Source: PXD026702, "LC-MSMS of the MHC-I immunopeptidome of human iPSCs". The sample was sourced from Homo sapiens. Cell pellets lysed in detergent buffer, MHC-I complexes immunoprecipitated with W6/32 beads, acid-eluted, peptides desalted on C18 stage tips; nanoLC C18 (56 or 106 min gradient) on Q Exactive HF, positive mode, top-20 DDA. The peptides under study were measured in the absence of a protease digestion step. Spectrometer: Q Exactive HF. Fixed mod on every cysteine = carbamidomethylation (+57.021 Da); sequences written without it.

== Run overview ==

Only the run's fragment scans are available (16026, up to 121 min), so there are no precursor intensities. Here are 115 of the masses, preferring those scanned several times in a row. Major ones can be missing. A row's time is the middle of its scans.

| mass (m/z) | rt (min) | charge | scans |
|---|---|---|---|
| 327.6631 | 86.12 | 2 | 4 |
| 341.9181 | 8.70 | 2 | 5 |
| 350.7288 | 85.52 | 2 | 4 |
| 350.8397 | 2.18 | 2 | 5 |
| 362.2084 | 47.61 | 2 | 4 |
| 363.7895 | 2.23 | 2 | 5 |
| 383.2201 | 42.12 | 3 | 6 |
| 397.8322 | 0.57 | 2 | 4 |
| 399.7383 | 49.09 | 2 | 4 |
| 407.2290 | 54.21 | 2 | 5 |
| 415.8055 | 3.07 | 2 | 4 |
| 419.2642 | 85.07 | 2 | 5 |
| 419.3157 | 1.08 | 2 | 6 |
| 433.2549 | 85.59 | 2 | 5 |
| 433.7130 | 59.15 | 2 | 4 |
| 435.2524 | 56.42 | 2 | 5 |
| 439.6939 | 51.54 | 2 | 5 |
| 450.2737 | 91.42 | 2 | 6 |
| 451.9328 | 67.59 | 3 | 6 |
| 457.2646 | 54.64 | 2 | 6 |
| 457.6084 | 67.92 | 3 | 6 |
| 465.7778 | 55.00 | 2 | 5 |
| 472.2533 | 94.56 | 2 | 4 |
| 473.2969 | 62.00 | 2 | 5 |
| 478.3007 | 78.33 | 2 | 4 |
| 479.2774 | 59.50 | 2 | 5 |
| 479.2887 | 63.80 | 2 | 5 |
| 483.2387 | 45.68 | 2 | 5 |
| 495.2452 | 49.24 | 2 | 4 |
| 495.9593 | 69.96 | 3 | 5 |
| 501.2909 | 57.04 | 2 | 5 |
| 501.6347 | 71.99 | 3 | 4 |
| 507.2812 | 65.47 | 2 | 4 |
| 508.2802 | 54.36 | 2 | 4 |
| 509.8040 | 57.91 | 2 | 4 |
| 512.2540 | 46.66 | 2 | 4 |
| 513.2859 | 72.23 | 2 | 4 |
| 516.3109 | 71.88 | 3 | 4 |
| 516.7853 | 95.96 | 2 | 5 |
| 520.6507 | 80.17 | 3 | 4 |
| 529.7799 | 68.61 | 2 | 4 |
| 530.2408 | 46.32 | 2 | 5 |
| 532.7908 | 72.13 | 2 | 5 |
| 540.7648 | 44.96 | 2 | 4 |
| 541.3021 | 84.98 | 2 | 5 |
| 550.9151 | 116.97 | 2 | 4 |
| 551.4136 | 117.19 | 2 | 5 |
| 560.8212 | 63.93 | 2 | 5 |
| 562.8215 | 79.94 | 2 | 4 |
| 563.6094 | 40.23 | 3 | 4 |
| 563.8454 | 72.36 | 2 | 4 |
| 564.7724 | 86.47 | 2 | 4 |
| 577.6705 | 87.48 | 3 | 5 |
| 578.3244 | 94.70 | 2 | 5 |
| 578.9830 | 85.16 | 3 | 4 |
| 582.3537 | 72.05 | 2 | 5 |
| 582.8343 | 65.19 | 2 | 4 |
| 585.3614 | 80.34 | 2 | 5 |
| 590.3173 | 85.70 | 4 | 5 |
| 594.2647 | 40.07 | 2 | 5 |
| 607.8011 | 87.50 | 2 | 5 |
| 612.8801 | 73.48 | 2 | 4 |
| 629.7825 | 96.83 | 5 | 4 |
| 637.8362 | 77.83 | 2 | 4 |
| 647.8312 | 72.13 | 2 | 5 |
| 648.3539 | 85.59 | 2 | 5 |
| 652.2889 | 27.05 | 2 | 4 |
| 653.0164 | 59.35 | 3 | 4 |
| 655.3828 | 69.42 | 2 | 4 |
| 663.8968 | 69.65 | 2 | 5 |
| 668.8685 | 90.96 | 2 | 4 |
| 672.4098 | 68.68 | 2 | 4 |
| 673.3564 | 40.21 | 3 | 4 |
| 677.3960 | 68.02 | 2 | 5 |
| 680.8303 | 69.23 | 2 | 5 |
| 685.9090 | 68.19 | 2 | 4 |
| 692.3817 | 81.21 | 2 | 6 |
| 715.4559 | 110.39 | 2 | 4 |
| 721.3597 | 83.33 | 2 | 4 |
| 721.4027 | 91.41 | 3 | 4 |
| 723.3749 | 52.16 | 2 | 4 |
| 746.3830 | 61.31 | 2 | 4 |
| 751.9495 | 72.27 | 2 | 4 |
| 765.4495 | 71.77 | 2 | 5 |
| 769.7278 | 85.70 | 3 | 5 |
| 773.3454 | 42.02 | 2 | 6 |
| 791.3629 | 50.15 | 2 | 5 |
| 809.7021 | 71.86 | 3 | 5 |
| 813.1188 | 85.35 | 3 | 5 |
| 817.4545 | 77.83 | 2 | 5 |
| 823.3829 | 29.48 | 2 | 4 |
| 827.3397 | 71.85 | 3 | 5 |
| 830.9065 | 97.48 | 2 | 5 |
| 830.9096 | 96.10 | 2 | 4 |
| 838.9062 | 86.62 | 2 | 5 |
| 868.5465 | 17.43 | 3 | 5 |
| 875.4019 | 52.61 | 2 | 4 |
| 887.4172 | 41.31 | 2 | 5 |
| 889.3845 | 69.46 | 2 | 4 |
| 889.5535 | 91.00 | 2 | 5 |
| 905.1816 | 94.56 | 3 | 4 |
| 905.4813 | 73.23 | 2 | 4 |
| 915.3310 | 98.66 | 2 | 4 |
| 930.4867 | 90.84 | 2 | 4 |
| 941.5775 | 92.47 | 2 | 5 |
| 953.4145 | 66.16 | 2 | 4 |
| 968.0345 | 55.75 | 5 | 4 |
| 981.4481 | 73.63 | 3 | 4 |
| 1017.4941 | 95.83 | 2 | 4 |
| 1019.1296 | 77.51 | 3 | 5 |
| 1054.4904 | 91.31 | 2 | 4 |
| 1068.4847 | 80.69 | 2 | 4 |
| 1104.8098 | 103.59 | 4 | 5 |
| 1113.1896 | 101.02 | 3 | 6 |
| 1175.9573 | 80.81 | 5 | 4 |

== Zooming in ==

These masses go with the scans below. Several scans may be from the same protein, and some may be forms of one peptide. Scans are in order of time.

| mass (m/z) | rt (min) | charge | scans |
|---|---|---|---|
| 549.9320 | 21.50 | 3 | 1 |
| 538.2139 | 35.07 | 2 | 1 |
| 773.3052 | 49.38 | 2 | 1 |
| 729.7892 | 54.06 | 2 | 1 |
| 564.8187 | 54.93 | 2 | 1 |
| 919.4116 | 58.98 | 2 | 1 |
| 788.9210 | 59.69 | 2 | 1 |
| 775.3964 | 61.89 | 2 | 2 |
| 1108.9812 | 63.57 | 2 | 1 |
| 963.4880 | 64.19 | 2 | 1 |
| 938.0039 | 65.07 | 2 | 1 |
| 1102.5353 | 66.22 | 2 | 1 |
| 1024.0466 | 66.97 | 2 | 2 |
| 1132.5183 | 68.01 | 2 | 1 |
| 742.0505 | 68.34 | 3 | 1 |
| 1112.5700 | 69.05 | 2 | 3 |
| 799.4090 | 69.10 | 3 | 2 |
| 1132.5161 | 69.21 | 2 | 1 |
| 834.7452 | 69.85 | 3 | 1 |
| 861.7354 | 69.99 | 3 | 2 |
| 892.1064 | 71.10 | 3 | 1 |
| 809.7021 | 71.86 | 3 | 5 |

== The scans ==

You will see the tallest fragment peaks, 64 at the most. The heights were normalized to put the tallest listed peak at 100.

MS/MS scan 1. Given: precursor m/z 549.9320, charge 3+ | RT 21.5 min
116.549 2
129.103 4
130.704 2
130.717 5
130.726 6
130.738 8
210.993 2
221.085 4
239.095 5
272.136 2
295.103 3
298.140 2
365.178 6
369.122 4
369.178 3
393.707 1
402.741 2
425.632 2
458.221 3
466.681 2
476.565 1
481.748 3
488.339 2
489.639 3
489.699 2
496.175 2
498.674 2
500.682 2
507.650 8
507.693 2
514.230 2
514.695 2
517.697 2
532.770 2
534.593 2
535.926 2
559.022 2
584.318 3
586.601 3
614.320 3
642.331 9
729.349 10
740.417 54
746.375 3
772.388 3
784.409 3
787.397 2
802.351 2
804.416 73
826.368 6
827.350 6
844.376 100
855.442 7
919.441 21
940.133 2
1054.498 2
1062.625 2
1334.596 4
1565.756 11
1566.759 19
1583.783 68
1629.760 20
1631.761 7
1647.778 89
Peptide call: (ac)-MQRRDDPAARM(ox)SR, 90%
Protein: KH domain-containing, RNA-binding, signal transduction-associated protein 1 (KHDRBS1, Q07666)
Fragment matches: {"365.178": "b5++", "393.707": "y7-H2O++", "458.221": "b3", "614.320": "b4", "729.349": "b5", "740.417": "y7-CH4SO", "787.397": "y7-NH3", "804.416": "y7", "826.368": "b6-H2O", "827.350": "b6-NH3", "844.376": "b6", "855.442": "y8-CH4SO", "919.441": "y8", "1647.778": "parent"}

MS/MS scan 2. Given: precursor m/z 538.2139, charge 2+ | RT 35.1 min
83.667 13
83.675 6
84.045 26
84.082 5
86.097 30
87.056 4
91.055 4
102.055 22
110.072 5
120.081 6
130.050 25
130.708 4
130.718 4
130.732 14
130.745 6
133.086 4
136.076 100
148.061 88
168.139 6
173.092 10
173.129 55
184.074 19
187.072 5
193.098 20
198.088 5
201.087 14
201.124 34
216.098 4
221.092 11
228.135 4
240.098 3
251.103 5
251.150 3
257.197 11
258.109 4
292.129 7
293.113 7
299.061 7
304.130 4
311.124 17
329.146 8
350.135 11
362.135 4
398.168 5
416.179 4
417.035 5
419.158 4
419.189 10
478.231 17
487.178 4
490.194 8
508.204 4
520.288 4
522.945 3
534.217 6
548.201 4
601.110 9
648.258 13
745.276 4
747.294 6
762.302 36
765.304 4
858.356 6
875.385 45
Peptide call: AEQSYEGYE, 99%
Protein: KH domain-containing, RNA-binding, signal transduction-associated protein 1 (KHDRBS1, Q07666)
Fragment matches: {"84.045": "immonium E-H2O", "102.055": "immonium E", "130.050": "y1-H2O", "136.076": "immonium Y", "148.061": "y1", "173.092": "a2", "201.087": "b2", "293.113": "y2-H2O", "311.124": "y2", "329.146": "b3", "350.135": "y3-H2O", "398.168": "b4-H2O", "416.179": "b4", "508.204": "int(EQSY)", "765.304": "b7"}

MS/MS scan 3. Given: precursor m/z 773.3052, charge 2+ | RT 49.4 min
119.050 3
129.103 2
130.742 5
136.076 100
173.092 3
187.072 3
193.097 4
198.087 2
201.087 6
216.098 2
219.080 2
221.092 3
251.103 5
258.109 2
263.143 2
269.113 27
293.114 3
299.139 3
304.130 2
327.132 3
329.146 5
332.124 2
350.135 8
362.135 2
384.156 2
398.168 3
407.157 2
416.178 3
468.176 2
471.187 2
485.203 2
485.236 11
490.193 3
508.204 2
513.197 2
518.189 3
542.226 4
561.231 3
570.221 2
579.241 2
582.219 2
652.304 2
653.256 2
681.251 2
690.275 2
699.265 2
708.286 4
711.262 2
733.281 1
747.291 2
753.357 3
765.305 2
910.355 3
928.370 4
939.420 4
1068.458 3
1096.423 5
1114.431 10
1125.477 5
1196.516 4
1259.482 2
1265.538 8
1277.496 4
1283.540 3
Against scan 2, the neutral mass is about 470.18 Da heavier. Recurring here: scan 2's b2, b3, b4 and b7.
Peptide call: AEQSYEGYEGYYS, 99%
Protein: KH domain-containing, RNA-binding, signal transduction-associated protein 1 (KHDRBS1, Q07666)
Fragment matches: {"136.076": "immonium Y", "173.092": "a2", "187.072": "int(EG)", "193.097": "int(GY-CO)", "198.087": "int(QS-H2O)", "201.087": "b2", "216.098": "int(QS)", "221.092": "int(GY)", "251.103": "y2-H2O", "258.109": "int(EQ)", "269.113": "y2", "293.114": "int(YE)", "299.139": "int(YY-CO)", "327.132": "int(YY)", "329.146": "b3", "332.124": "int(YEG-H2O)", "350.135": "int(YEG)", "384.156": "int(GYY)", "398.168": "b4-H2O", "407.157": "int(GYEG)", "416.178": "b4", "471.187": "y4-H2O", "508.204": "int(EQSY)", "513.197": "int(YEGY)", "561.231": "b5-H2O", "579.241": "b5", "690.275": "b6-H2O", "708.286": "b6", "747.291": "b7-H2O", "765.305": "b7", "910.355": "b8-H2O", "928.370": "b8", "1096.423": "b10-H2O", "1114.431": "b10", "1259.482": "b11-H2O", "1277.496": "b11"}

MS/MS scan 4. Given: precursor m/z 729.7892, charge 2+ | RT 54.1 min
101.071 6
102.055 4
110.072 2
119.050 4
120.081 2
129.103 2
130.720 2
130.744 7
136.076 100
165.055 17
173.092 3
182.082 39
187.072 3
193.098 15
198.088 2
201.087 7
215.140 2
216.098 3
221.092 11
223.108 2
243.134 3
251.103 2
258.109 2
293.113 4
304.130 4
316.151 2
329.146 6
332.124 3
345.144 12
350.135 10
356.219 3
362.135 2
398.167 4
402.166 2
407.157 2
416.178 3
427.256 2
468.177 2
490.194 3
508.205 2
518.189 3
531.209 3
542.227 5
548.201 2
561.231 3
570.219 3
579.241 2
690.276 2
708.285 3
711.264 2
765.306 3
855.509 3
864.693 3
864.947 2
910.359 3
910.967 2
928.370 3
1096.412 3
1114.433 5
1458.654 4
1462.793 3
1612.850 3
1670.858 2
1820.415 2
Relative to scan 3, this peptide measures about 87.03 Da lighter. The peaks in common include scan 3's b2, b3, b4, b5, b6, b7, b8 and b10. Shifted by that mass: scan 3's y2 to 182.082 (y1 here).
Peptide call: AEQSYEGYEGYY, 99%
Protein: KH domain-containing, RNA-binding, signal transduction-associated protein 1 (KHDRBS1, Q07666)
Fragment matches: {"101.071": "immonium Q", "102.055": "immonium E", "136.076": "immonium Y", "173.092": "a2", "182.082": "y1", "187.072": "int(EG)", "193.098": "int(GY-CO)", "198.088": "int(QS-H2O)", "201.087": "b2", "216.098": "int(QS)", "221.092": "int(GY)", "223.108": "int(SY-CO)", "251.103": "int(SY)", "258.109": "int(EQ)", "293.113": "int(YE)", "329.146": "b3", "332.124": "int(YEG-H2O)", "345.144": "y2", "350.135": "int(YEG)", "398.167": "b4-H2O", "402.166": "y3", "407.157": "int(GYEG)", "416.178": "b4", "508.205": "int(EQSY)", "531.209": "y4", "561.231": "b5-H2O", "579.241": "b5", "690.276": "b6-H2O", "708.285": "b6", "765.306": "b7", "910.359": "b8-H2O", "928.370": "b8", "1114.433": "b10"}

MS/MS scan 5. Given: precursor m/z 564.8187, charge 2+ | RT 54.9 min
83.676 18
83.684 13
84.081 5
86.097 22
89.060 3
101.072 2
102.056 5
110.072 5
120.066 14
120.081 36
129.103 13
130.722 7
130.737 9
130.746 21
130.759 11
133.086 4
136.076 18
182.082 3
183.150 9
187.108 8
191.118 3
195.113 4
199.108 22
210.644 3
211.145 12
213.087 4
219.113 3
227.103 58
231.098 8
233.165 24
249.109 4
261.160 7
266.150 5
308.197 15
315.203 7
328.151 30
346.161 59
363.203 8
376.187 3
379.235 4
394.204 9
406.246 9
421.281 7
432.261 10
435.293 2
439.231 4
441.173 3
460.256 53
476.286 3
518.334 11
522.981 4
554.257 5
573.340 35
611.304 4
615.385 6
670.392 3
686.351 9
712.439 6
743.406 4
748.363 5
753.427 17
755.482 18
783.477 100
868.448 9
Peptide call: IPLPPPPAPET, 99%
Protein: KH domain-containing, RNA-binding, signal transduction-associated protein 1 (KHDRBS1, Q07666)
Fragment matches: {"86.097": "immonium L/I", "102.056": "y1-H2O", "120.066": "y1", "183.150": "a2", "211.145": "b2", "231.098": "y2-H2O", "249.109": "y2", "266.150": "int(PPA)", "308.197": "int(PLP)", "328.151": "y3-H2O", "346.161": "y3", "363.203": "int(PPPA)", "421.281": "b4", "460.256": "int(PPPPA)", "518.334": "b5", "611.304": "y6", "615.385": "b6", "712.439": "b7", "755.482": "a8", "783.477": "b8"}

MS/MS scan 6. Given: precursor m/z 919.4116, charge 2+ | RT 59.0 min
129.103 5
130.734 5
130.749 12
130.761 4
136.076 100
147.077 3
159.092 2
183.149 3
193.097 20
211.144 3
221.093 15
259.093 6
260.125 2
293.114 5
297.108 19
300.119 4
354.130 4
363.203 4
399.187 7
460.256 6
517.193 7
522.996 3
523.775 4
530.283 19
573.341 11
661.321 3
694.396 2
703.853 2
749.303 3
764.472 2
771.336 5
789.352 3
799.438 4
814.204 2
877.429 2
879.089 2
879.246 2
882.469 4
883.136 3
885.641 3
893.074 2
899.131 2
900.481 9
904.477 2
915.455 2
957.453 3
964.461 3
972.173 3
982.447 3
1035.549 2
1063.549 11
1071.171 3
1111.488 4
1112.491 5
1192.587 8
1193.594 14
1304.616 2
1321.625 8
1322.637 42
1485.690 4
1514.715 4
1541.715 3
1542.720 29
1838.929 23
Peptide call: LPPPPAPETYEEYGYD, 99%
Protein: KH domain-containing, RNA-binding, signal transduction-associated protein 1 (KHDRBS1, Q07666)
Fragment matches: {"136.076": "immonium Y", "183.149": "a2", "211.144": "b2", "297.108": "y2", "354.130": "y3", "363.203": "int(PPPA)", "399.187": "int(APET)", "460.256": "int(PPPPA)", "517.193": "y4", "573.341": "b6", "749.303": "int(PETYEE)", "799.438": "b8", "882.469": "b9-H2O", "900.481": "b9", "1035.549": "a10", "1063.549": "b10", "1192.587": "b11", "1321.625": "b12", "1541.715": "b14"}

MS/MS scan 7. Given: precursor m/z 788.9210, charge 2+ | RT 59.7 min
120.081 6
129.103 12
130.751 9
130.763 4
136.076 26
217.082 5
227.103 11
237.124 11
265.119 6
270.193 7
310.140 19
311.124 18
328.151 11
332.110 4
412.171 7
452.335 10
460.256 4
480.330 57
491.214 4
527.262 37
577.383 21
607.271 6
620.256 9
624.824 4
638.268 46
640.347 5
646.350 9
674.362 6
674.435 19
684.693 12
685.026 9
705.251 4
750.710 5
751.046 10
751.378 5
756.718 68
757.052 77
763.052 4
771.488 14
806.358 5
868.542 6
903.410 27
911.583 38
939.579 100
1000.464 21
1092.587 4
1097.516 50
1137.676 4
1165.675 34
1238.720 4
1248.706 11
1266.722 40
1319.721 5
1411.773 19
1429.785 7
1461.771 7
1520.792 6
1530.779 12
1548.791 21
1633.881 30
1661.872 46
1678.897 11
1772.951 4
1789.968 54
Peptide call: RIPLPPPPAPETYE, 99%
Protein: KH domain-containing, RNA-binding, signal transduction-associated protein 1 (KHDRBS1, Q07666)
Fragment matches: {"136.076": "immonium Y", "227.103": "int(PE)", "237.124": "int(TY-CO)", "265.119": "int(TY)", "270.193": "b2", "310.140": "int(PET-H2O)", "311.124": "y2", "328.151": "int(PET)", "412.171": "y3", "452.335": "a4", "460.256": "int(PPPPA)", "480.330": "b4", "491.214": "int(PETY)", "577.383": "b5", "620.256": "y5-H2O", "638.268": "y5", "674.435": "b6", "771.488": "b7", "806.358": "y7", "868.542": "b8", "903.410": "y8", "911.583": "a9", "939.579": "b9", "1000.464": "y9", "1097.516": "y10", "1137.676": "a11", "1165.675": "b11", "1238.720": "a12", "1248.706": "b12-H2O", "1266.722": "b12", "1411.773": "b13-H2O", "1429.785": "b13"}

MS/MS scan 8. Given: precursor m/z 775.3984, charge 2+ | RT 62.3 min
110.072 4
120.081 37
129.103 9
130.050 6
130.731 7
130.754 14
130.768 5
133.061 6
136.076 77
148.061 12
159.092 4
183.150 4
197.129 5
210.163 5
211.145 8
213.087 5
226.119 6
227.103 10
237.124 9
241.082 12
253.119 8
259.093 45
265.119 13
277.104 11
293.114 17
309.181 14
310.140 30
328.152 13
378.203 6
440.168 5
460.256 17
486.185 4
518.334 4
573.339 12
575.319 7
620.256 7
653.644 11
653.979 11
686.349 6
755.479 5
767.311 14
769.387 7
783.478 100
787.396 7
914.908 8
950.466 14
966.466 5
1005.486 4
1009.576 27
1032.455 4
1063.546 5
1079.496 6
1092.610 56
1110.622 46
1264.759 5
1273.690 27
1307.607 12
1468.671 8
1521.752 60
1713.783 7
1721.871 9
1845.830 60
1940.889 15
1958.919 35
Relative to scan 5, the neutral mass is about 421.16 Da heavier. The peaks in common include scan 5's b2, b5 and b8. Shifted by that mass: that scan's y3 to 767.311 (y6 here), y6 to 1032.455 (y9 here).
Peptide call: IPLPPPPAPETYEE, 90%
Protein: KH domain-containing, RNA-binding, signal transduction-associated protein 1 (KHDRBS1, Q07666)
Fragment matches: {"130.050": "y1-H2O", "136.076": "immonium Y", "148.061": "y1", "183.150": "a2", "211.145": "b2", "227.103": "int(PE)", "237.124": "int(TY-CO)", "259.093": "y2-H2O", "265.119": "int(TY)", "277.104": "y2", "293.114": "int(YE)", "310.140": "int(PET-H2O)", "328.152": "int(PET)", "440.168": "y3", "460.256": "int(PPPPA)", "518.334": "b5", "620.256": "int(PETYE)", "755.479": "a8", "767.311": "y6", "783.478": "b8", "1009.576": "b10", "1032.455": "y9", "1092.610": "b11-H2O", "1110.622": "b11", "1273.690": "b12"}

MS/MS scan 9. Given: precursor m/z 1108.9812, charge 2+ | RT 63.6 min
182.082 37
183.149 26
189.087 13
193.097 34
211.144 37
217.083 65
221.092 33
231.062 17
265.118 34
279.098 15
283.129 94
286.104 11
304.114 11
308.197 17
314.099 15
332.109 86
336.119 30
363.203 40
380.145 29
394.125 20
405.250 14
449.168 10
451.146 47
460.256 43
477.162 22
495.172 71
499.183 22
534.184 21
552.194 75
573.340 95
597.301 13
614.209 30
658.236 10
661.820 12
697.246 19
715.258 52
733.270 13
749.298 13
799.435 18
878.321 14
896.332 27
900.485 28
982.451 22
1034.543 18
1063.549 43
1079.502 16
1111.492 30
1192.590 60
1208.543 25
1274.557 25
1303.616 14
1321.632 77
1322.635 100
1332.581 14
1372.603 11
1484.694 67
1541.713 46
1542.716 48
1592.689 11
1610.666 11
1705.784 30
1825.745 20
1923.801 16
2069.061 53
Against scan 6, this peptide measures about 379.14 Da heavier. The peaks in common include that scan's b2, b6, b8, b9, b10, b11, b12 and b14. Shifted by that mass: that scan's y3 to 733.270 (y6 here), y4 to 896.332 (y7 here).
Peptide call: LPPPPAPETYEEYGYDDTY, 98%
Protein: KH domain-containing, RNA-binding, signal transduction-associated protein 1 (KHDRBS1, Q07666)
Fragment matches: {"182.082": "y1", "183.149": "a2", "189.087": "int(DT-CO)", "193.097": "int(YG-CO)", "211.144": "b2", "217.083": "int(DT)", "221.092": "int(YG)", "231.062": "int(DD)", "265.118": "y2-H2O", "279.098": "int(YD)", "283.129": "y2", "308.197": "b3", "314.099": "int(DDT-H2O)", "332.109": "int(DDT)", "336.119": "int(GYD)", "363.203": "int(PPPA)", "380.145": "y3-H2O", "394.125": "int(YDD)", "405.250": "b4", "451.146": "int(GYDD)", "460.256": "int(PPPPA)", "495.172": "y4-H2O", "499.183": "int(YGYD)", "573.340": "b6", "658.236": "y5-H2O", "715.258": "y6-H2O", "733.270": "y6", "749.298": "int(PETYEE)", "799.435": "b8", "878.321": "y7-H2O", "896.332": "y7", "900.485": "b9", "1063.549": "b10", "1192.590": "b11", "1303.616": "b12-H2O", "1321.632": "b12", "1322.635": "b12 13C", "1484.694": "b13", "1541.713": "b14", "1542.716": "b14 13C"}

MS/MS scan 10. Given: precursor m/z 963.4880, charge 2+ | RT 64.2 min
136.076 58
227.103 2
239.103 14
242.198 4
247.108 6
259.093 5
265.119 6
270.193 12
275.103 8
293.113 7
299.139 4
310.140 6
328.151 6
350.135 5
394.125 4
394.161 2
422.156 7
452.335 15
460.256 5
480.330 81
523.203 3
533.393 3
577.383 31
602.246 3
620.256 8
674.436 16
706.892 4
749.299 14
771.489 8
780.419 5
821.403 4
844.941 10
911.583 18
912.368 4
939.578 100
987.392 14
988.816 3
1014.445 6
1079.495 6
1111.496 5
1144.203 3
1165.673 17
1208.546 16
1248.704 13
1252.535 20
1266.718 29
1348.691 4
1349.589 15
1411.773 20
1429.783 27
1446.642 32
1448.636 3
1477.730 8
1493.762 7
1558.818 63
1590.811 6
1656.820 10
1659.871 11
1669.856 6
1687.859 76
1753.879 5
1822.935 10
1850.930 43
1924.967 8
Against scan 7, this peptide measures about 349.13 Da heavier. The peaks in common include scan 7's b4, b5, b6, b7, b9, b11, b12 and b13. Shifted by that mass: that scan's y5 to 987.392 (y8 here), y8 to 1252.535 (y11 here), y9 to 1349.589 (y12 here), y10 to 1446.642 (y13 here).
Peptide call: RIPLPPPPAPETYEEYG, 99%
Protein: KH domain-containing, RNA-binding, signal transduction-associated protein 1 (KHDRBS1, Q07666)
Fragment matches: {"136.076": "immonium Y", "227.103": "int(PE)", "239.103": "y2", "242.198": "a2", "247.108": "int(TY-H2O)", "259.093": "int(EE)", "265.119": "int(TY)", "270.193": "b2", "275.103": "int(YE-H2O)", "293.113": "int(YE)", "310.140": "int(PET-H2O)", "328.151": "int(PET)", "350.135": "y3-H2O", "394.161": "int(ETY)", "422.156": "int(YEE)", "452.335": "a4", "460.256": "int(PPPPA)", "480.330": "b4", "523.203": "int(ETYE)", "577.383": "b5", "620.256": "int(PETYE)", "674.436": "b6", "749.299": "int(PETYEE)", "771.489": "b7", "911.583": "a9", "939.578": "b9", "987.392": "y8", "1165.673": "b11", "1248.704": "b12-H2O", "1252.535": "y11", "1266.718": "b12", "1349.589": "y12", "1411.773": "b13-H2O", "1429.783": "b13", "1446.642": "y13", "1558.818": "b14", "1659.871": "a15", "1669.856": "b15-H2O", "1687.859": "b15", "1822.935": "a16", "1850.930": "b16"}

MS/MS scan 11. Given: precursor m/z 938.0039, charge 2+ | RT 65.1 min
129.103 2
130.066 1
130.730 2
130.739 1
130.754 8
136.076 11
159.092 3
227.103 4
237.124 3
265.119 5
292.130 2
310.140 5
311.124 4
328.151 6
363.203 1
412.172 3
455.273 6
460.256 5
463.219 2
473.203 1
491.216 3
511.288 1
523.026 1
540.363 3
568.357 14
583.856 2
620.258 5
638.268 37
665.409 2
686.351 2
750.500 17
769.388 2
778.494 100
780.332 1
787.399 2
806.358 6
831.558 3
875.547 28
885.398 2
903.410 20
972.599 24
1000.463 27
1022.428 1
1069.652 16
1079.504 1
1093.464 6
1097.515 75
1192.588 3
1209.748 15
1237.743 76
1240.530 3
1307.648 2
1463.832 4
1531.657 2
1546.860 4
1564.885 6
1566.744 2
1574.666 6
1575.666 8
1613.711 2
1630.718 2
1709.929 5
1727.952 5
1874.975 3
Relative to scan 7, the neutral mass is about 298.17 Da heavier. Shared peaks include that scan's y2, y3, y5, y7, y8, y9 and y10. Moved by the same mass: that scan's b2 to 568.357 (b5 here), b4 to 778.494 (b7 here), b5 to 875.547 (b8 here), b6 to 972.599 (b9 here), b7 to 1069.652 (b10 here).
Peptide call: GIQRIPLPPPPAPETYE, 99%
Protein: KH domain-containing, RNA-binding, signal transduction-associated protein 1 (KHDRBS1, Q07666)
Fragment matches: {"136.076": "immonium Y", "227.103": "int(PE)", "237.124": "int(TY-CO)", "265.119": "int(TY)", "310.140": "int(PET-H2O)", "311.124": "y2", "328.151": "int(PET)", "363.203": "int(PPPA)", "412.172": "y3", "455.273": "b4", "460.256": "int(PPPPA)", "491.216": "int(PETY)", "540.363": "a5", "568.357": "b5", "583.856": "b11++", "620.258": "y5-H2O", "638.268": "y5", "665.409": "b6", "750.500": "a7", "778.494": "b7", "806.358": "y7", "875.547": "b8", "885.398": "y8-H2O", "903.410": "y8", "972.599": "b9", "1000.463": "y9", "1069.652": "b10", "1079.504": "y10-H2O", "1097.515": "y10", "1192.588": "y11-H2O", "1209.748": "a12", "1237.743": "b12", "1307.648": "y12", "1463.832": "b14", "1564.885": "b15", "1709.929": "b16-H2O", "1727.952": "b16"}
Probably co-isolated: AQHDEAQQNAFYQVLN, 2+, precursor 938.43. Ions: b7 780.332, b9 1022.428, b10 1093.464, b11 1240.530, b13 1531.657, b14 1630.718

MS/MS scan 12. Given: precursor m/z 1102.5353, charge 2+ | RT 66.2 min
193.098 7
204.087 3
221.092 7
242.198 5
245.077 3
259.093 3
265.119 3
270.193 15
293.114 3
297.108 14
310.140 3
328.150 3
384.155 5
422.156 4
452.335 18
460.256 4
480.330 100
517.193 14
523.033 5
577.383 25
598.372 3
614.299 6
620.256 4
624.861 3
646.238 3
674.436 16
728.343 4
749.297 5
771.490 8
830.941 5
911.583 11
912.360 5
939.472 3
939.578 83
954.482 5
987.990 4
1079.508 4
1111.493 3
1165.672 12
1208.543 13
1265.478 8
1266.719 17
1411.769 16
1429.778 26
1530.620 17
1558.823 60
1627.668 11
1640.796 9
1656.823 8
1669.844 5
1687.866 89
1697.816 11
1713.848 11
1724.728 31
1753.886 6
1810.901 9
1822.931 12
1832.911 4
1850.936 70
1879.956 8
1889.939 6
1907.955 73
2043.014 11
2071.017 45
Against scan 10, this peptide measures about 278.09 Da heavier. Recurring here: that scan's b7, b9, b11, b12, b13, b14, b15 and b16. Moved by the same mass: scan 10's y2 to 517.193 (y4 here), y8 to 1265.478 (y10 here), y11 to 1530.620 (y13 here), y12 to 1627.668 (y14 here), y13 to 1724.728 (y15 here).
Peptide call: RIPLPPPPAPETYEEYGYD, 99%
Protein: KH domain-containing, RNA-binding, signal transduction-associated protein 1 (KHDRBS1, Q07666)
Fragment matches: {"193.098": "int(YG-CO)", "221.092": "int(YG)", "242.198": "a2", "259.093": "int(EE)", "265.119": "int(TY)", "270.193": "b2", "293.114": "int(YE)", "297.108": "y2", "310.140": "int(PET-H2O)", "328.150": "int(PET)", "384.155": "int(YGY)", "422.156": "int(YEE)", "452.335": "a4", "460.256": "int(PPPPA)", "480.330": "b4", "517.193": "y4", "577.383": "b5", "620.256": "int(PETYE)", "624.861": "b12-H2O++", "646.238": "y5", "674.436": "b6", "749.297": "int(PETYEE)", "771.490": "b7", "911.583": "a9", "939.578": "b9", "954.482": "b17++", "1165.672": "b11", "1265.478": "y10", "1266.719": "b12", "1411.769": "b13-H2O", "1429.778": "b13", "1530.620": "y13", "1558.823": "b14", "1627.668": "y14", "1669.844": "b15-H2O", "1687.866": "b15", "1724.728": "y15", "1822.931": "a16", "1832.911": "b16-H2O", "1850.936": "b16", "1879.956": "a17", "1889.939": "b17-H2O", "1907.955": "b17", "2043.014": "a18", "2071.017": "b18"}

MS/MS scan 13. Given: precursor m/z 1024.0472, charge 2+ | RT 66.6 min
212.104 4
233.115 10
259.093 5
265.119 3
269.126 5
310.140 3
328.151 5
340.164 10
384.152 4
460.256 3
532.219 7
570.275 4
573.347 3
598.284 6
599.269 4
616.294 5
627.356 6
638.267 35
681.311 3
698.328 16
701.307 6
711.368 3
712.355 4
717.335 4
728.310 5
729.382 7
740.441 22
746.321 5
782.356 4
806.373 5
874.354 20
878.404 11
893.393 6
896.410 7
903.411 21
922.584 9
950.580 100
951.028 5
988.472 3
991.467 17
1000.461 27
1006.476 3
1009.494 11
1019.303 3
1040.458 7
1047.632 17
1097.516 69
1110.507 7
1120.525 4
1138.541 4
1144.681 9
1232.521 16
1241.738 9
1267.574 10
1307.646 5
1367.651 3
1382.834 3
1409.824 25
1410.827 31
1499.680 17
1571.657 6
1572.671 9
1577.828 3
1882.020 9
Against scan 11, this peptide measures about 172.09 Da heavier. The peaks in common include that scan's y5, y8, y9, y10 and y12. Moved by the same mass: scan 11's b4 to 627.356 (b6 here), b5 to 740.441 (b7 here), b7 to 950.580 (b9 here), b8 to 1047.632 (b10 here), b9 to 1144.681 (b11 here).
Peptide call: TAGIQRIPLPPPPAPETYE, 90%
Protein: KH domain-containing, RNA-binding, signal transduction-associated protein 1 (KHDRBS1, Q07666)
Fragment matches: {"212.104": "b3-H2O", "265.119": "int(TY)", "310.140": "int(PET-H2O)", "328.151": "int(PET)", "460.256": "int(PPPPA)", "627.356": "b6", "638.267": "y5", "740.441": "b7", "903.411": "y8", "922.584": "a9", "950.580": "b9", "1000.461": "y9", "1047.632": "b10", "1097.516": "y10", "1144.681": "b11", "1241.738": "b12", "1307.646": "y12", "1409.824": "b14", "1410.827": "b14 13C", "1882.020": "b18-H2O"}

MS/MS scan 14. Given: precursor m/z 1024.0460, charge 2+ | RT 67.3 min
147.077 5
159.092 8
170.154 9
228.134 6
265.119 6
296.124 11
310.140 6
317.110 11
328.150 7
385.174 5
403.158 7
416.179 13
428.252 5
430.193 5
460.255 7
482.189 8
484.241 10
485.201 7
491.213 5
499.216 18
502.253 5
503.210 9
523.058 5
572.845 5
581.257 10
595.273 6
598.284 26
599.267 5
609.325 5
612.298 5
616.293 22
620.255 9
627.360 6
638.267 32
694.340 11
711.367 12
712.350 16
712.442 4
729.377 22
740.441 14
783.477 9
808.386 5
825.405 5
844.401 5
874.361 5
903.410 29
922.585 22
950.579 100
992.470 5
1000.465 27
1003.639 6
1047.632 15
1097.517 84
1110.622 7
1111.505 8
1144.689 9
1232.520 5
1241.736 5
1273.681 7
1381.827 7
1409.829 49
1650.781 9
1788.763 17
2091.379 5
The same precursor as scan 13. Shared peaks include that scan's b10, b11, b12, b14, y5, y8, y9 and y10.
Peptide call: TAGIQRIPLPPPPAPETYE, 90%
Protein: KH domain-containing, RNA-binding, signal transduction-associated protein 1 (KHDRBS1, Q07666)
Fragment matches: {"265.119": "int(TY)", "310.140": "int(PET-H2O)", "328.150": "int(PET)", "460.255": "int(PPPPA)", "491.213": "int(PETY)", "572.845": "b11++", "620.255": "y5-H2O", "627.360": "b6", "638.267": "y5", "740.441": "b7", "903.410": "y8", "922.585": "a9", "950.579": "b9", "1000.465": "y9", "1047.632": "b10", "1097.517": "y10", "1144.689": "b11", "1241.736": "b12", "1381.827": "a14", "1409.829": "b14"}

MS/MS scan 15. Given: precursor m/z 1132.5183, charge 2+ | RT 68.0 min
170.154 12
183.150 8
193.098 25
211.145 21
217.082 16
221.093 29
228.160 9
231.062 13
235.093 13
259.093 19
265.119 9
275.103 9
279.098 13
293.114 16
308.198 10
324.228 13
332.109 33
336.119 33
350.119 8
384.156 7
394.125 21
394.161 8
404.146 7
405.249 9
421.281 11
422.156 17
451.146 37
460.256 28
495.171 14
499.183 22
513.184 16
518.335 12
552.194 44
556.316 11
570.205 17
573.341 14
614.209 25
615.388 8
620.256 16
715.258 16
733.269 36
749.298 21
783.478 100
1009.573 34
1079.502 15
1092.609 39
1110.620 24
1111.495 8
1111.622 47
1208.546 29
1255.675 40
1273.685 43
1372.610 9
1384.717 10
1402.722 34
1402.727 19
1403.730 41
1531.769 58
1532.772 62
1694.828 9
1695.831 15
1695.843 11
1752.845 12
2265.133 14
Against scan 8, this peptide measures about 714.24 Da heavier. The peaks in common include that scan's b2, b5, b8, b10, b11 and b12.
Peptide call: IPLPPPPAPETYEEYGYDDT, 99%
Protein: KH domain-containing, RNA-binding, signal transduction-associated protein 1 (KHDRBS1, Q07666)
Fragment matches: {"183.150": "a2", "193.098": "int(YG-CO)", "211.145": "b2", "217.082": "y2-H2O", "221.093": "int(YG)", "231.062": "int(DD)", "235.093": "y2", "259.093": "int(EE)", "265.119": "int(TY)", "275.103": "int(YE-H2O)", "279.098": "int(YD)", "293.114": "int(YE)", "308.198": "int(PLP)", "324.228": "b3", "332.109": "y3-H2O", "336.119": "int(GYD)", "350.119": "y3", "384.156": "int(YGY)", "394.125": "int(YDD)", "394.161": "int(ETY)", "404.146": "int(YEE-H2O)", "405.249": "int(PLPP)", "421.281": "b4", "422.156": "int(YEE)", "451.146": "int(GYDD)", "460.256": "int(PPPPA)", "495.171": "y4-H2O", "499.183": "int(YGYD)", "513.184": "y4", "518.335": "b5", "552.194": "y5-H2O", "570.205": "y5", "615.388": "b6", "620.256": "int(PETYE)", "715.258": "y6-H2O", "733.269": "y6", "749.298": "int(PETYEE)", "783.478": "b8", "1009.573": "b10", "1092.609": "b11-H2O", "1110.620": "b11", "1255.675": "b12-H2O", "1273.685": "b12", "1384.717": "b13-H2O", "1402.727": "b13", "1531.769": "b14", "1532.772": "b14 13C", "1694.828": "b15", "1695.831": "b15 13C", "1695.843": "b15 13C"}

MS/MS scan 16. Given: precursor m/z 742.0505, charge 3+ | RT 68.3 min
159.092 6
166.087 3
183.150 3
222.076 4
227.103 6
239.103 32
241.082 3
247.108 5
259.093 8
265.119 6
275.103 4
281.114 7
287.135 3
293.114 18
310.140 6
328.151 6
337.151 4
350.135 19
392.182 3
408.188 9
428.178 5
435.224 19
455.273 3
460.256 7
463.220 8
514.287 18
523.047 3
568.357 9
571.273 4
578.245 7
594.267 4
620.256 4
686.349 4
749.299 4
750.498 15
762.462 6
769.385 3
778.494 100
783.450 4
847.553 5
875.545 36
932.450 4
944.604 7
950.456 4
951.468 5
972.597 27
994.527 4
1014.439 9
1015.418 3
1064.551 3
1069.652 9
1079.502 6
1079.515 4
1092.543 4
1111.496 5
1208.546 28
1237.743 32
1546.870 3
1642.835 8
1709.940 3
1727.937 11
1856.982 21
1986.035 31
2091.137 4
Against scan 10, this peptide measures about 298.17 Da heavier. The peaks in common include that scan's y2. Moved by the same mass: scan 10's b2 to 568.357 (b5 here), b4 to 778.494 (b7 here), b5 to 875.545 (b8 here), b6 to 972.597 (b9 here), b7 to 1069.652 (b10 here).
Peptide call: GIQRIPLPPPPAPETYEEYG, 99%
Protein: KH domain-containing, RNA-binding, signal transduction-associated protein 1 (KHDRBS1, Q07666)
Fragment matches: {"227.103": "int(PE)", "239.103": "y2", "241.082": "int(EE-H2O)", "247.108": "int(TY-H2O)", "259.093": "int(EE)", "265.119": "int(TY)", "275.103": "int(YE-H2O)", "293.114": "int(YE)", "310.140": "int(PET-H2O)", "328.151": "int(PET)", "350.135": "y3-H2O", "455.273": "b4", "460.256": "int(PPPPA)", "568.357": "b5", "620.256": "int(PETYE)", "749.299": "int(PETYEE)", "750.498": "a7", "778.494": "b7", "847.553": "a8", "875.545": "b8", "944.604": "a9", "972.597": "b9", "1069.652": "b10", "1237.743": "b12", "1546.870": "b15-H2O", "1709.940": "b16-H2O", "1727.937": "b16", "1856.982": "b17", "1986.035": "b18"}

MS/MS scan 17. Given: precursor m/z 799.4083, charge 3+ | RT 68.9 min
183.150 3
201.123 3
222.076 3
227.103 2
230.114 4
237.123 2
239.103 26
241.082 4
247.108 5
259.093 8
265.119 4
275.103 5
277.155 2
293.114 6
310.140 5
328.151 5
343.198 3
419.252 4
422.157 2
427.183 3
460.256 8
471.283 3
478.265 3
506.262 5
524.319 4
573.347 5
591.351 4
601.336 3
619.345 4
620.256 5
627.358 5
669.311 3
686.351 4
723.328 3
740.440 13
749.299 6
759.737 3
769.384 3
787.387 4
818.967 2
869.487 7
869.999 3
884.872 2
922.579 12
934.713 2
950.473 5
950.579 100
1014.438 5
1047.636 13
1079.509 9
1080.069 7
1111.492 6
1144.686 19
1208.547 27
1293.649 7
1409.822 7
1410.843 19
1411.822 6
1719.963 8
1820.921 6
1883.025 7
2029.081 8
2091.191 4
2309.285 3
Compared with scan 16, this peptide measures about 172.07 Da heavier. Shared peaks include scan 16's y2. Moved by the same mass: scan 16's b4 to 627.358 (b6 here), b5 to 740.440 (b7 here), b7 to 950.579 (b9 here), b8 to 1047.636 (b10 here), b9 to 1144.686 (b11 here).
Peptide call: TAGIQRIPLPPPPAPETYEEYG, 99%
Protein: KH domain-containing, RNA-binding, signal transduction-associated protein 1 (KHDRBS1, Q07666)
Fragment matches: {"227.103": "int(PE)", "230.114": "b3", "237.123": "int(TY-CO)", "239.103": "y2", "241.082": "int(EE-H2O)", "247.108": "int(TY-H2O)", "259.093": "int(EE)", "265.119": "int(TY)", "275.103": "int(YE-H2O)", "293.114": "int(YE)", "310.140": "int(PET-H2O)", "328.151": "int(PET)", "343.198": "b4", "419.252": "b8++", "422.157": "int(YEE)", "460.256": "int(PPPPA)", "524.319": "b10++", "620.256": "int(PETYE)", "627.358": "b6", "740.440": "b7", "749.299": "int(PETYEE)", "922.579": "a9", "950.579": "b9", "1047.636": "b10", "1144.686": "b11", "1409.822": "b14", "2029.081": "b19"}

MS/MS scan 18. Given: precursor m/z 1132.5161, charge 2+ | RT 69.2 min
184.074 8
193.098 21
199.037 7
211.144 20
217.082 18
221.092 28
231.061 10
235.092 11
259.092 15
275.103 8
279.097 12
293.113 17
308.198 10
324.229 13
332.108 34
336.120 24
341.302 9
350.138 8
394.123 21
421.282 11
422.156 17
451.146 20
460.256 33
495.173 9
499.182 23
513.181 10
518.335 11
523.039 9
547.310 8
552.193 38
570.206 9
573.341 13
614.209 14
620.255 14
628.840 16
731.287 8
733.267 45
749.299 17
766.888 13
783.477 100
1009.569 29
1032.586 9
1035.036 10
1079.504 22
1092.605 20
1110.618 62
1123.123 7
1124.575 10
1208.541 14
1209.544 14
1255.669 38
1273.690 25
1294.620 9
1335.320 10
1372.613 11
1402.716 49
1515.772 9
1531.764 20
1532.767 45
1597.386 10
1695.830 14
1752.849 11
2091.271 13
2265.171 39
The same precursor as scan 15. The peaks in common include that scan's b11, b12, b13, b14, y2, y4, y5 and y6.
Peptide call: IPLPPPPAPETYEEYGYDDT, 99%
Protein: KH domain-containing, RNA-binding, signal transduction-associated protein 1 (KHDRBS1, Q07666)
Fragment matches: {"193.098": "int(YG-CO)", "211.144": "b2", "217.082": "y2-H2O", "221.092": "int(YG)", "231.061": "int(DD)", "235.092": "y2", "259.092": "int(EE)", "275.103": "int(YE-H2O)", "279.097": "int(YD)", "293.113": "int(YE)", "308.198": "int(PLP)", "324.229": "b3", "332.108": "y3-H2O", "336.120": "int(GYD)", "350.138": "int(EYG)", "394.123": "int(YDD)", "421.282": "b4", "422.156": "int(YEE)", "451.146": "int(GYDD)", "460.256": "int(PPPPA)", "495.173": "y4-H2O", "499.182": "int(YGYD)", "513.181": "y4", "518.335": "b5", "552.193": "y5-H2O", "570.206": "y5", "620.255": "int(PETYE)", "733.267": "y6", "749.299": "int(PETYEE)", "783.477": "b8", "1009.569": "b10", "1092.605": "b11-H2O", "1110.618": "b11", "1255.669": "b12-H2O", "1273.690": "b12", "1402.716": "b13", "1531.764": "b14"}

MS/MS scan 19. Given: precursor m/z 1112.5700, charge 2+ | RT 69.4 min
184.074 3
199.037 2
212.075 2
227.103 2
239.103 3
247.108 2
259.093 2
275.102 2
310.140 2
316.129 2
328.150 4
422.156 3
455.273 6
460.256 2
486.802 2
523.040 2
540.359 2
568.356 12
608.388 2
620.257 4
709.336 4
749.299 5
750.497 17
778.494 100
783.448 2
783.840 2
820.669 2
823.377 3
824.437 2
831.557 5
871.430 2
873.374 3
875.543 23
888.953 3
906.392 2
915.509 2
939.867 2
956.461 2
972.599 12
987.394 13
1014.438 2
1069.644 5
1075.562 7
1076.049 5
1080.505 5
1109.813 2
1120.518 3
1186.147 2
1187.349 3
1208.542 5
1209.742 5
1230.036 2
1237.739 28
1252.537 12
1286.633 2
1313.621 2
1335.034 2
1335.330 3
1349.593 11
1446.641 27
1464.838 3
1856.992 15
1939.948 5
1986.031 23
Same neutral mass as scan 16, at another charge. The peaks in common include scan 16's b7, b8, b9, b10, b12, b17, b18 and y2.
Peptide call: GIQRIPLPPPPAPETYEEYG, 90%
Protein: KH domain-containing, RNA-binding, signal transduction-associated protein 1 (KHDRBS1, Q07666)
Fragment matches: {"227.103": "int(PE)", "239.103": "y2", "259.093": "int(EE)", "310.140": "int(PET-H2O)", "328.150": "int(PET)", "422.156": "int(YEE)", "455.273": "b4", "460.256": "int(PPPPA)", "540.359": "a5", "568.356": "b5", "620.257": "int(PETYE)", "749.299": "int(PETYEE)", "750.497": "a7", "778.494": "b7", "875.543": "b8", "972.599": "b9", "987.394": "y8", "1069.644": "b10", "1209.742": "a12", "1237.739": "b12", "1252.537": "y11", "1349.593": "y12", "1446.641": "y13", "1856.992": "b17", "1986.031": "b18"}

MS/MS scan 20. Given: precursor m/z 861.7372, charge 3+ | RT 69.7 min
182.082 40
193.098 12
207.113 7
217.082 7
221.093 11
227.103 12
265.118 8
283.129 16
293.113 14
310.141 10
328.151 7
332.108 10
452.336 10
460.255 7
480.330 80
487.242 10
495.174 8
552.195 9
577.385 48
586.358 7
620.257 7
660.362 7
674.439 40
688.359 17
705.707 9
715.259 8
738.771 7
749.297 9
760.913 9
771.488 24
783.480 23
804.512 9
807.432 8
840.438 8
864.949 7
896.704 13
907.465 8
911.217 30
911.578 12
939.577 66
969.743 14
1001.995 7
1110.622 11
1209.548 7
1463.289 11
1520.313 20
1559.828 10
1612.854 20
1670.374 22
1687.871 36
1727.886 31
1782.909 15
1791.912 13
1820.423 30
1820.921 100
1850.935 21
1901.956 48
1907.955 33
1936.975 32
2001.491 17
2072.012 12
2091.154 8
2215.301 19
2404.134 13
Relative to scan 9, this peptide measures about 366.24 Da heavier. Shared peaks include scan 9's y1 and y2. Shifted by that mass: that scan's b2 to 577.385 (b5 here), b3 to 674.439 (b6 here), b4 to 771.488 (b7 here), b6 to 939.577 (b9 here), b12 to 1687.871 (b15 here).
Peptide call: RIPLPPPPAPETYEEYGYDDTY, 90%
Protein: KH domain-containing, RNA-binding, signal transduction-associated protein 1 (KHDRBS1, Q07666)
Fragment matches: {"182.082": "y1", "265.118": "y2-H2O", "283.129": "y2", "310.141": "int(PET-H2O)", "328.151": "int(PET)", "332.108": "int(DDT)", "452.336": "a4", "460.255": "int(PPPPA)", "480.330": "b4", "495.174": "y4-H2O", "577.385": "b5", "620.257": "int(PETYE)", "674.439": "b6", "715.259": "y6-H2O", "749.297": "int(PETYEE)", "771.488": "b7", "911.578": "a9", "939.577": "b9", "1687.871": "b15", "1850.935": "b16", "1907.955": "b17"}

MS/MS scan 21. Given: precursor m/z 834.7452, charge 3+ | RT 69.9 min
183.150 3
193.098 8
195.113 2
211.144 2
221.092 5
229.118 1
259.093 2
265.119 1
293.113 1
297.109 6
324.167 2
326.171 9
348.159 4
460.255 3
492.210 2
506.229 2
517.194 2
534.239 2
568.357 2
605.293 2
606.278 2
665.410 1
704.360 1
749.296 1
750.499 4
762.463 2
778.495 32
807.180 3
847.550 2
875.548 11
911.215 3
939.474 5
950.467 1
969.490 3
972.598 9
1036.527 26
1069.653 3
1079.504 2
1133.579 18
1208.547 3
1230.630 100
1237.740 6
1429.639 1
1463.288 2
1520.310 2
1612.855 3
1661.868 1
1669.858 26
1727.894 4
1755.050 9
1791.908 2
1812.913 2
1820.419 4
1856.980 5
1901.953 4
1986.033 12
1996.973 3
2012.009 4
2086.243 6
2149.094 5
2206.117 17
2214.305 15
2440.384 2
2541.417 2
Compared with scan 16, the neutral mass is about 278.08 Da heavier. Shared peaks include that scan's b5, b7, b8, b9, b10, b12, b17 and b18. Moved by the same mass: that scan's y2 to 517.194 (y4 here).
Peptide call: GIQRIPLPPPPAPETYEEYGYD, 99%
Protein: KH domain-containing, RNA-binding, signal transduction-associated protein 1 (KHDRBS1, Q07666)
Fragment matches: {"297.109": "y2", "460.255": "int(PPPPA)", "517.194": "y4", "568.357": "b5", "665.410": "b6", "749.296": "int(PETYEE)", "750.499": "a7", "778.495": "b7", "847.550": "a8", "875.548": "b8", "972.598": "b9", "1069.653": "b10", "1237.740": "b12", "1856.980": "b17", "1986.033": "b18", "2149.094": "b19", "2206.117": "b20"}

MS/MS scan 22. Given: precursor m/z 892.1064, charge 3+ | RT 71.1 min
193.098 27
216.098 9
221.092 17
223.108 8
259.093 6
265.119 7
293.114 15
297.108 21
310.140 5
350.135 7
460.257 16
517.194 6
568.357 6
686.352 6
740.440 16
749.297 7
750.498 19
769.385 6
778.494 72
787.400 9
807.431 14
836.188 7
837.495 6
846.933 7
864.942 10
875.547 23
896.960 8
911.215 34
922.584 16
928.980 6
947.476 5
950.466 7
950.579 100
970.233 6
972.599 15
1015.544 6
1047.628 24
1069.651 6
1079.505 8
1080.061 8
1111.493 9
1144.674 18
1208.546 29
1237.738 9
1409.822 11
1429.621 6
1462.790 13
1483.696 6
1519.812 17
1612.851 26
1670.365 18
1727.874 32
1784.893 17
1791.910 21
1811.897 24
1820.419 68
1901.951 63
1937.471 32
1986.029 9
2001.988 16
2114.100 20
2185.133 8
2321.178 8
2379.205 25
Compared with scan 21, this peptide measures about 172.08 Da heavier. Recurring here: that scan's y2 and y4. Moved by the same mass: that scan's b5 to 740.440 (b7 here), b6 to 837.495 (b8 here), b7 to 950.579 (b9 here), b8 to 1047.628 (b10 here), b9 to 1144.674 (b11 here).
Peptide call: TAGIQRIPLPPPPAPETYEEYGYD, 90%
Protein: KH domain-containing, RNA-binding, signal transduction-associated protein 1 (KHDRBS1, Q07666)
Fragment matches: {"297.108": "y2", "517.194": "y4", "740.440": "b7", "837.495": "b8", "922.584": "a9", "950.579": "b9", "1047.628": "b10", "1144.674": "b11", "1409.822": "b14", "2321.178": "b21"}

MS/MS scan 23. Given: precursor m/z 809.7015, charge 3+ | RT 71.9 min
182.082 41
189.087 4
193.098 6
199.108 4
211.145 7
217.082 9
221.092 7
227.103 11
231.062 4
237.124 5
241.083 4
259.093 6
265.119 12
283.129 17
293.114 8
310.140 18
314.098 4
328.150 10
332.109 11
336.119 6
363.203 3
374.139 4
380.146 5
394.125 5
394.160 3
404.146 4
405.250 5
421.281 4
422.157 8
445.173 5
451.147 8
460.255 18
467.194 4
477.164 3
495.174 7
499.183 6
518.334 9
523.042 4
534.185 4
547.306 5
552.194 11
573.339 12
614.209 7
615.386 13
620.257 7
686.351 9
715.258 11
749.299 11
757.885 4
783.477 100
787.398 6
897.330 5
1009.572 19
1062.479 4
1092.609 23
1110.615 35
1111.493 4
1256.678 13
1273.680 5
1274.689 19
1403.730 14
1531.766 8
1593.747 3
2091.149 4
Against scan 20, the neutral mass is about 156.11 Da lighter. The peaks in common include scan 20's y1 and y2. Moved by the same mass: that scan's b5 to 421.281 (b4 here), b6 to 518.334 (b5 here), b7 to 615.386 (b6 here), b9 to 783.477 (b8 here), b15 to 1531.766 (b14 here).
Peptide call: IPLPPPPAPETYEEYGYDDTY, 99%
Protein: KH domain-containing, RNA-binding, signal transduction-associated protein 1 (KHDRBS1, Q07666)
Fragment matches: {"182.082": "y1", "189.087": "int(DT-CO)", "193.098": "int(YG-CO)", "199.108": "int(PE-CO)", "211.145": "b2", "217.082": "int(DT)", "221.092": "int(YG)", "227.103": "int(PE)", "231.062": "int(DD)", "241.083": "int(EE-H2O)", "259.093": "int(EE)", "265.119": "y2-H2O", "283.129": "y2", "293.114": "int(YE)", "310.140": "int(PET-H2O)", "314.098": "int(DDT-H2O)", "328.150": "int(PET)", "332.109": "int(DDT)", "336.119": "int(GYD)", "363.203": "int(PPPA)", "380.146": "y3-H2O", "394.125": "int(YDD)", "394.160": "int(ETY)", "404.146": "int(YEE-H2O)", "405.250": "int(PLPP)", "421.281": "b4", "422.157": "int(YEE)", "451.147": "int(GYDD)", "460.255": "int(PPPPA)", "495.174": "y4-H2O", "499.183": "int(YGYD)", "518.334": "b5", "615.386": "b6", "620.257": "int(PETYE)", "715.258": "y6-H2O", "749.299": "int(PETYEE)", "783.477": "b8", "1009.572": "b10", "1092.609": "b11-H2O", "1110.615": "b11", "1273.680": "b12", "1531.766": "b14"}

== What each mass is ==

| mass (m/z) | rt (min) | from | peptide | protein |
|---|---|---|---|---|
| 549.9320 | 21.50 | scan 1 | (ac)-MQRRDDPAARM(ox)SR | KHDRBS1 |
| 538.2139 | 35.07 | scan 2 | AEQSYEGYE | KHDRBS1 |
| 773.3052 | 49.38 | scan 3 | AEQSYEGYEGYYS | KHDRBS1 |
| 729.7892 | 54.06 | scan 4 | AEQSYEGYEGYY | KHDRBS1 |
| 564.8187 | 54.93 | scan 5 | IPLPPPPAPET | KHDRBS1 |
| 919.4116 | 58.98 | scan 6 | LPPPPAPETYEEYGYD | KHDRBS1 |
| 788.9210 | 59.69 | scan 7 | RIPLPPPPAPETYE | KHDRBS1 |
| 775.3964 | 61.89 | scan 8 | IPLPPPPAPETYEE | KHDRBS1 |
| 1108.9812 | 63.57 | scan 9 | LPPPPAPETYEEYGYDDTY | KHDRBS1 |
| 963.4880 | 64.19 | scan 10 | RIPLPPPPAPETYEEYG | KHDRBS1 |
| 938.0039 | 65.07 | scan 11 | GIQRIPLPPPPAPETYE | KHDRBS1 |
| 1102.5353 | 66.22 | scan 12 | RIPLPPPPAPETYEEYGYD | KHDRBS1 |
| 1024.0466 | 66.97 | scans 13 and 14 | TAGIQRIPLPPPPAPETYE | KHDRBS1 |
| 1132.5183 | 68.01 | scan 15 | IPLPPPPAPETYEEYGYDDT | KHDRBS1 |
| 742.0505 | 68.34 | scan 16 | GIQRIPLPPPPAPETYEEYG | KHDRBS1 |
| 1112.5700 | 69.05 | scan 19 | GIQRIPLPPPPAPETYEEYG | KHDRBS1 |
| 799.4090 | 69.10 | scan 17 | TAGIQRIPLPPPPAPETYEEYG | KHDRBS1 |
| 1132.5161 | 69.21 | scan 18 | IPLPPPPAPETYEEYGYDDT | KHDRBS1 |
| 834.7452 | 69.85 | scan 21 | GIQRIPLPPPPAPETYEEYGYD | KHDRBS1 |
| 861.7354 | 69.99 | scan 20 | RIPLPPPPAPETYEEYGYDDTY | KHDRBS1 |
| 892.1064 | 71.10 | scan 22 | TAGIQRIPLPPPPAPETYEEYGYD | KHDRBS1 |
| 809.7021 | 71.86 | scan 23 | IPLPPPPAPETYEEYGYDDTY | KHDRBS1 |

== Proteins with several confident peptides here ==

- Scans 1, 2, 3, 4, 5, 6, 7, 8, 9, 10, 11, 12, 13, 14, 15, 16, 17, 18, 19, 20, 21, 22 and 23: 20 peptides of KH domain-containing, RNA-binding, signal transduction-associated protein 1 (KHDRBS1, Q07666). These scans cover residues 1-13 and 349-388 of its 443 residues.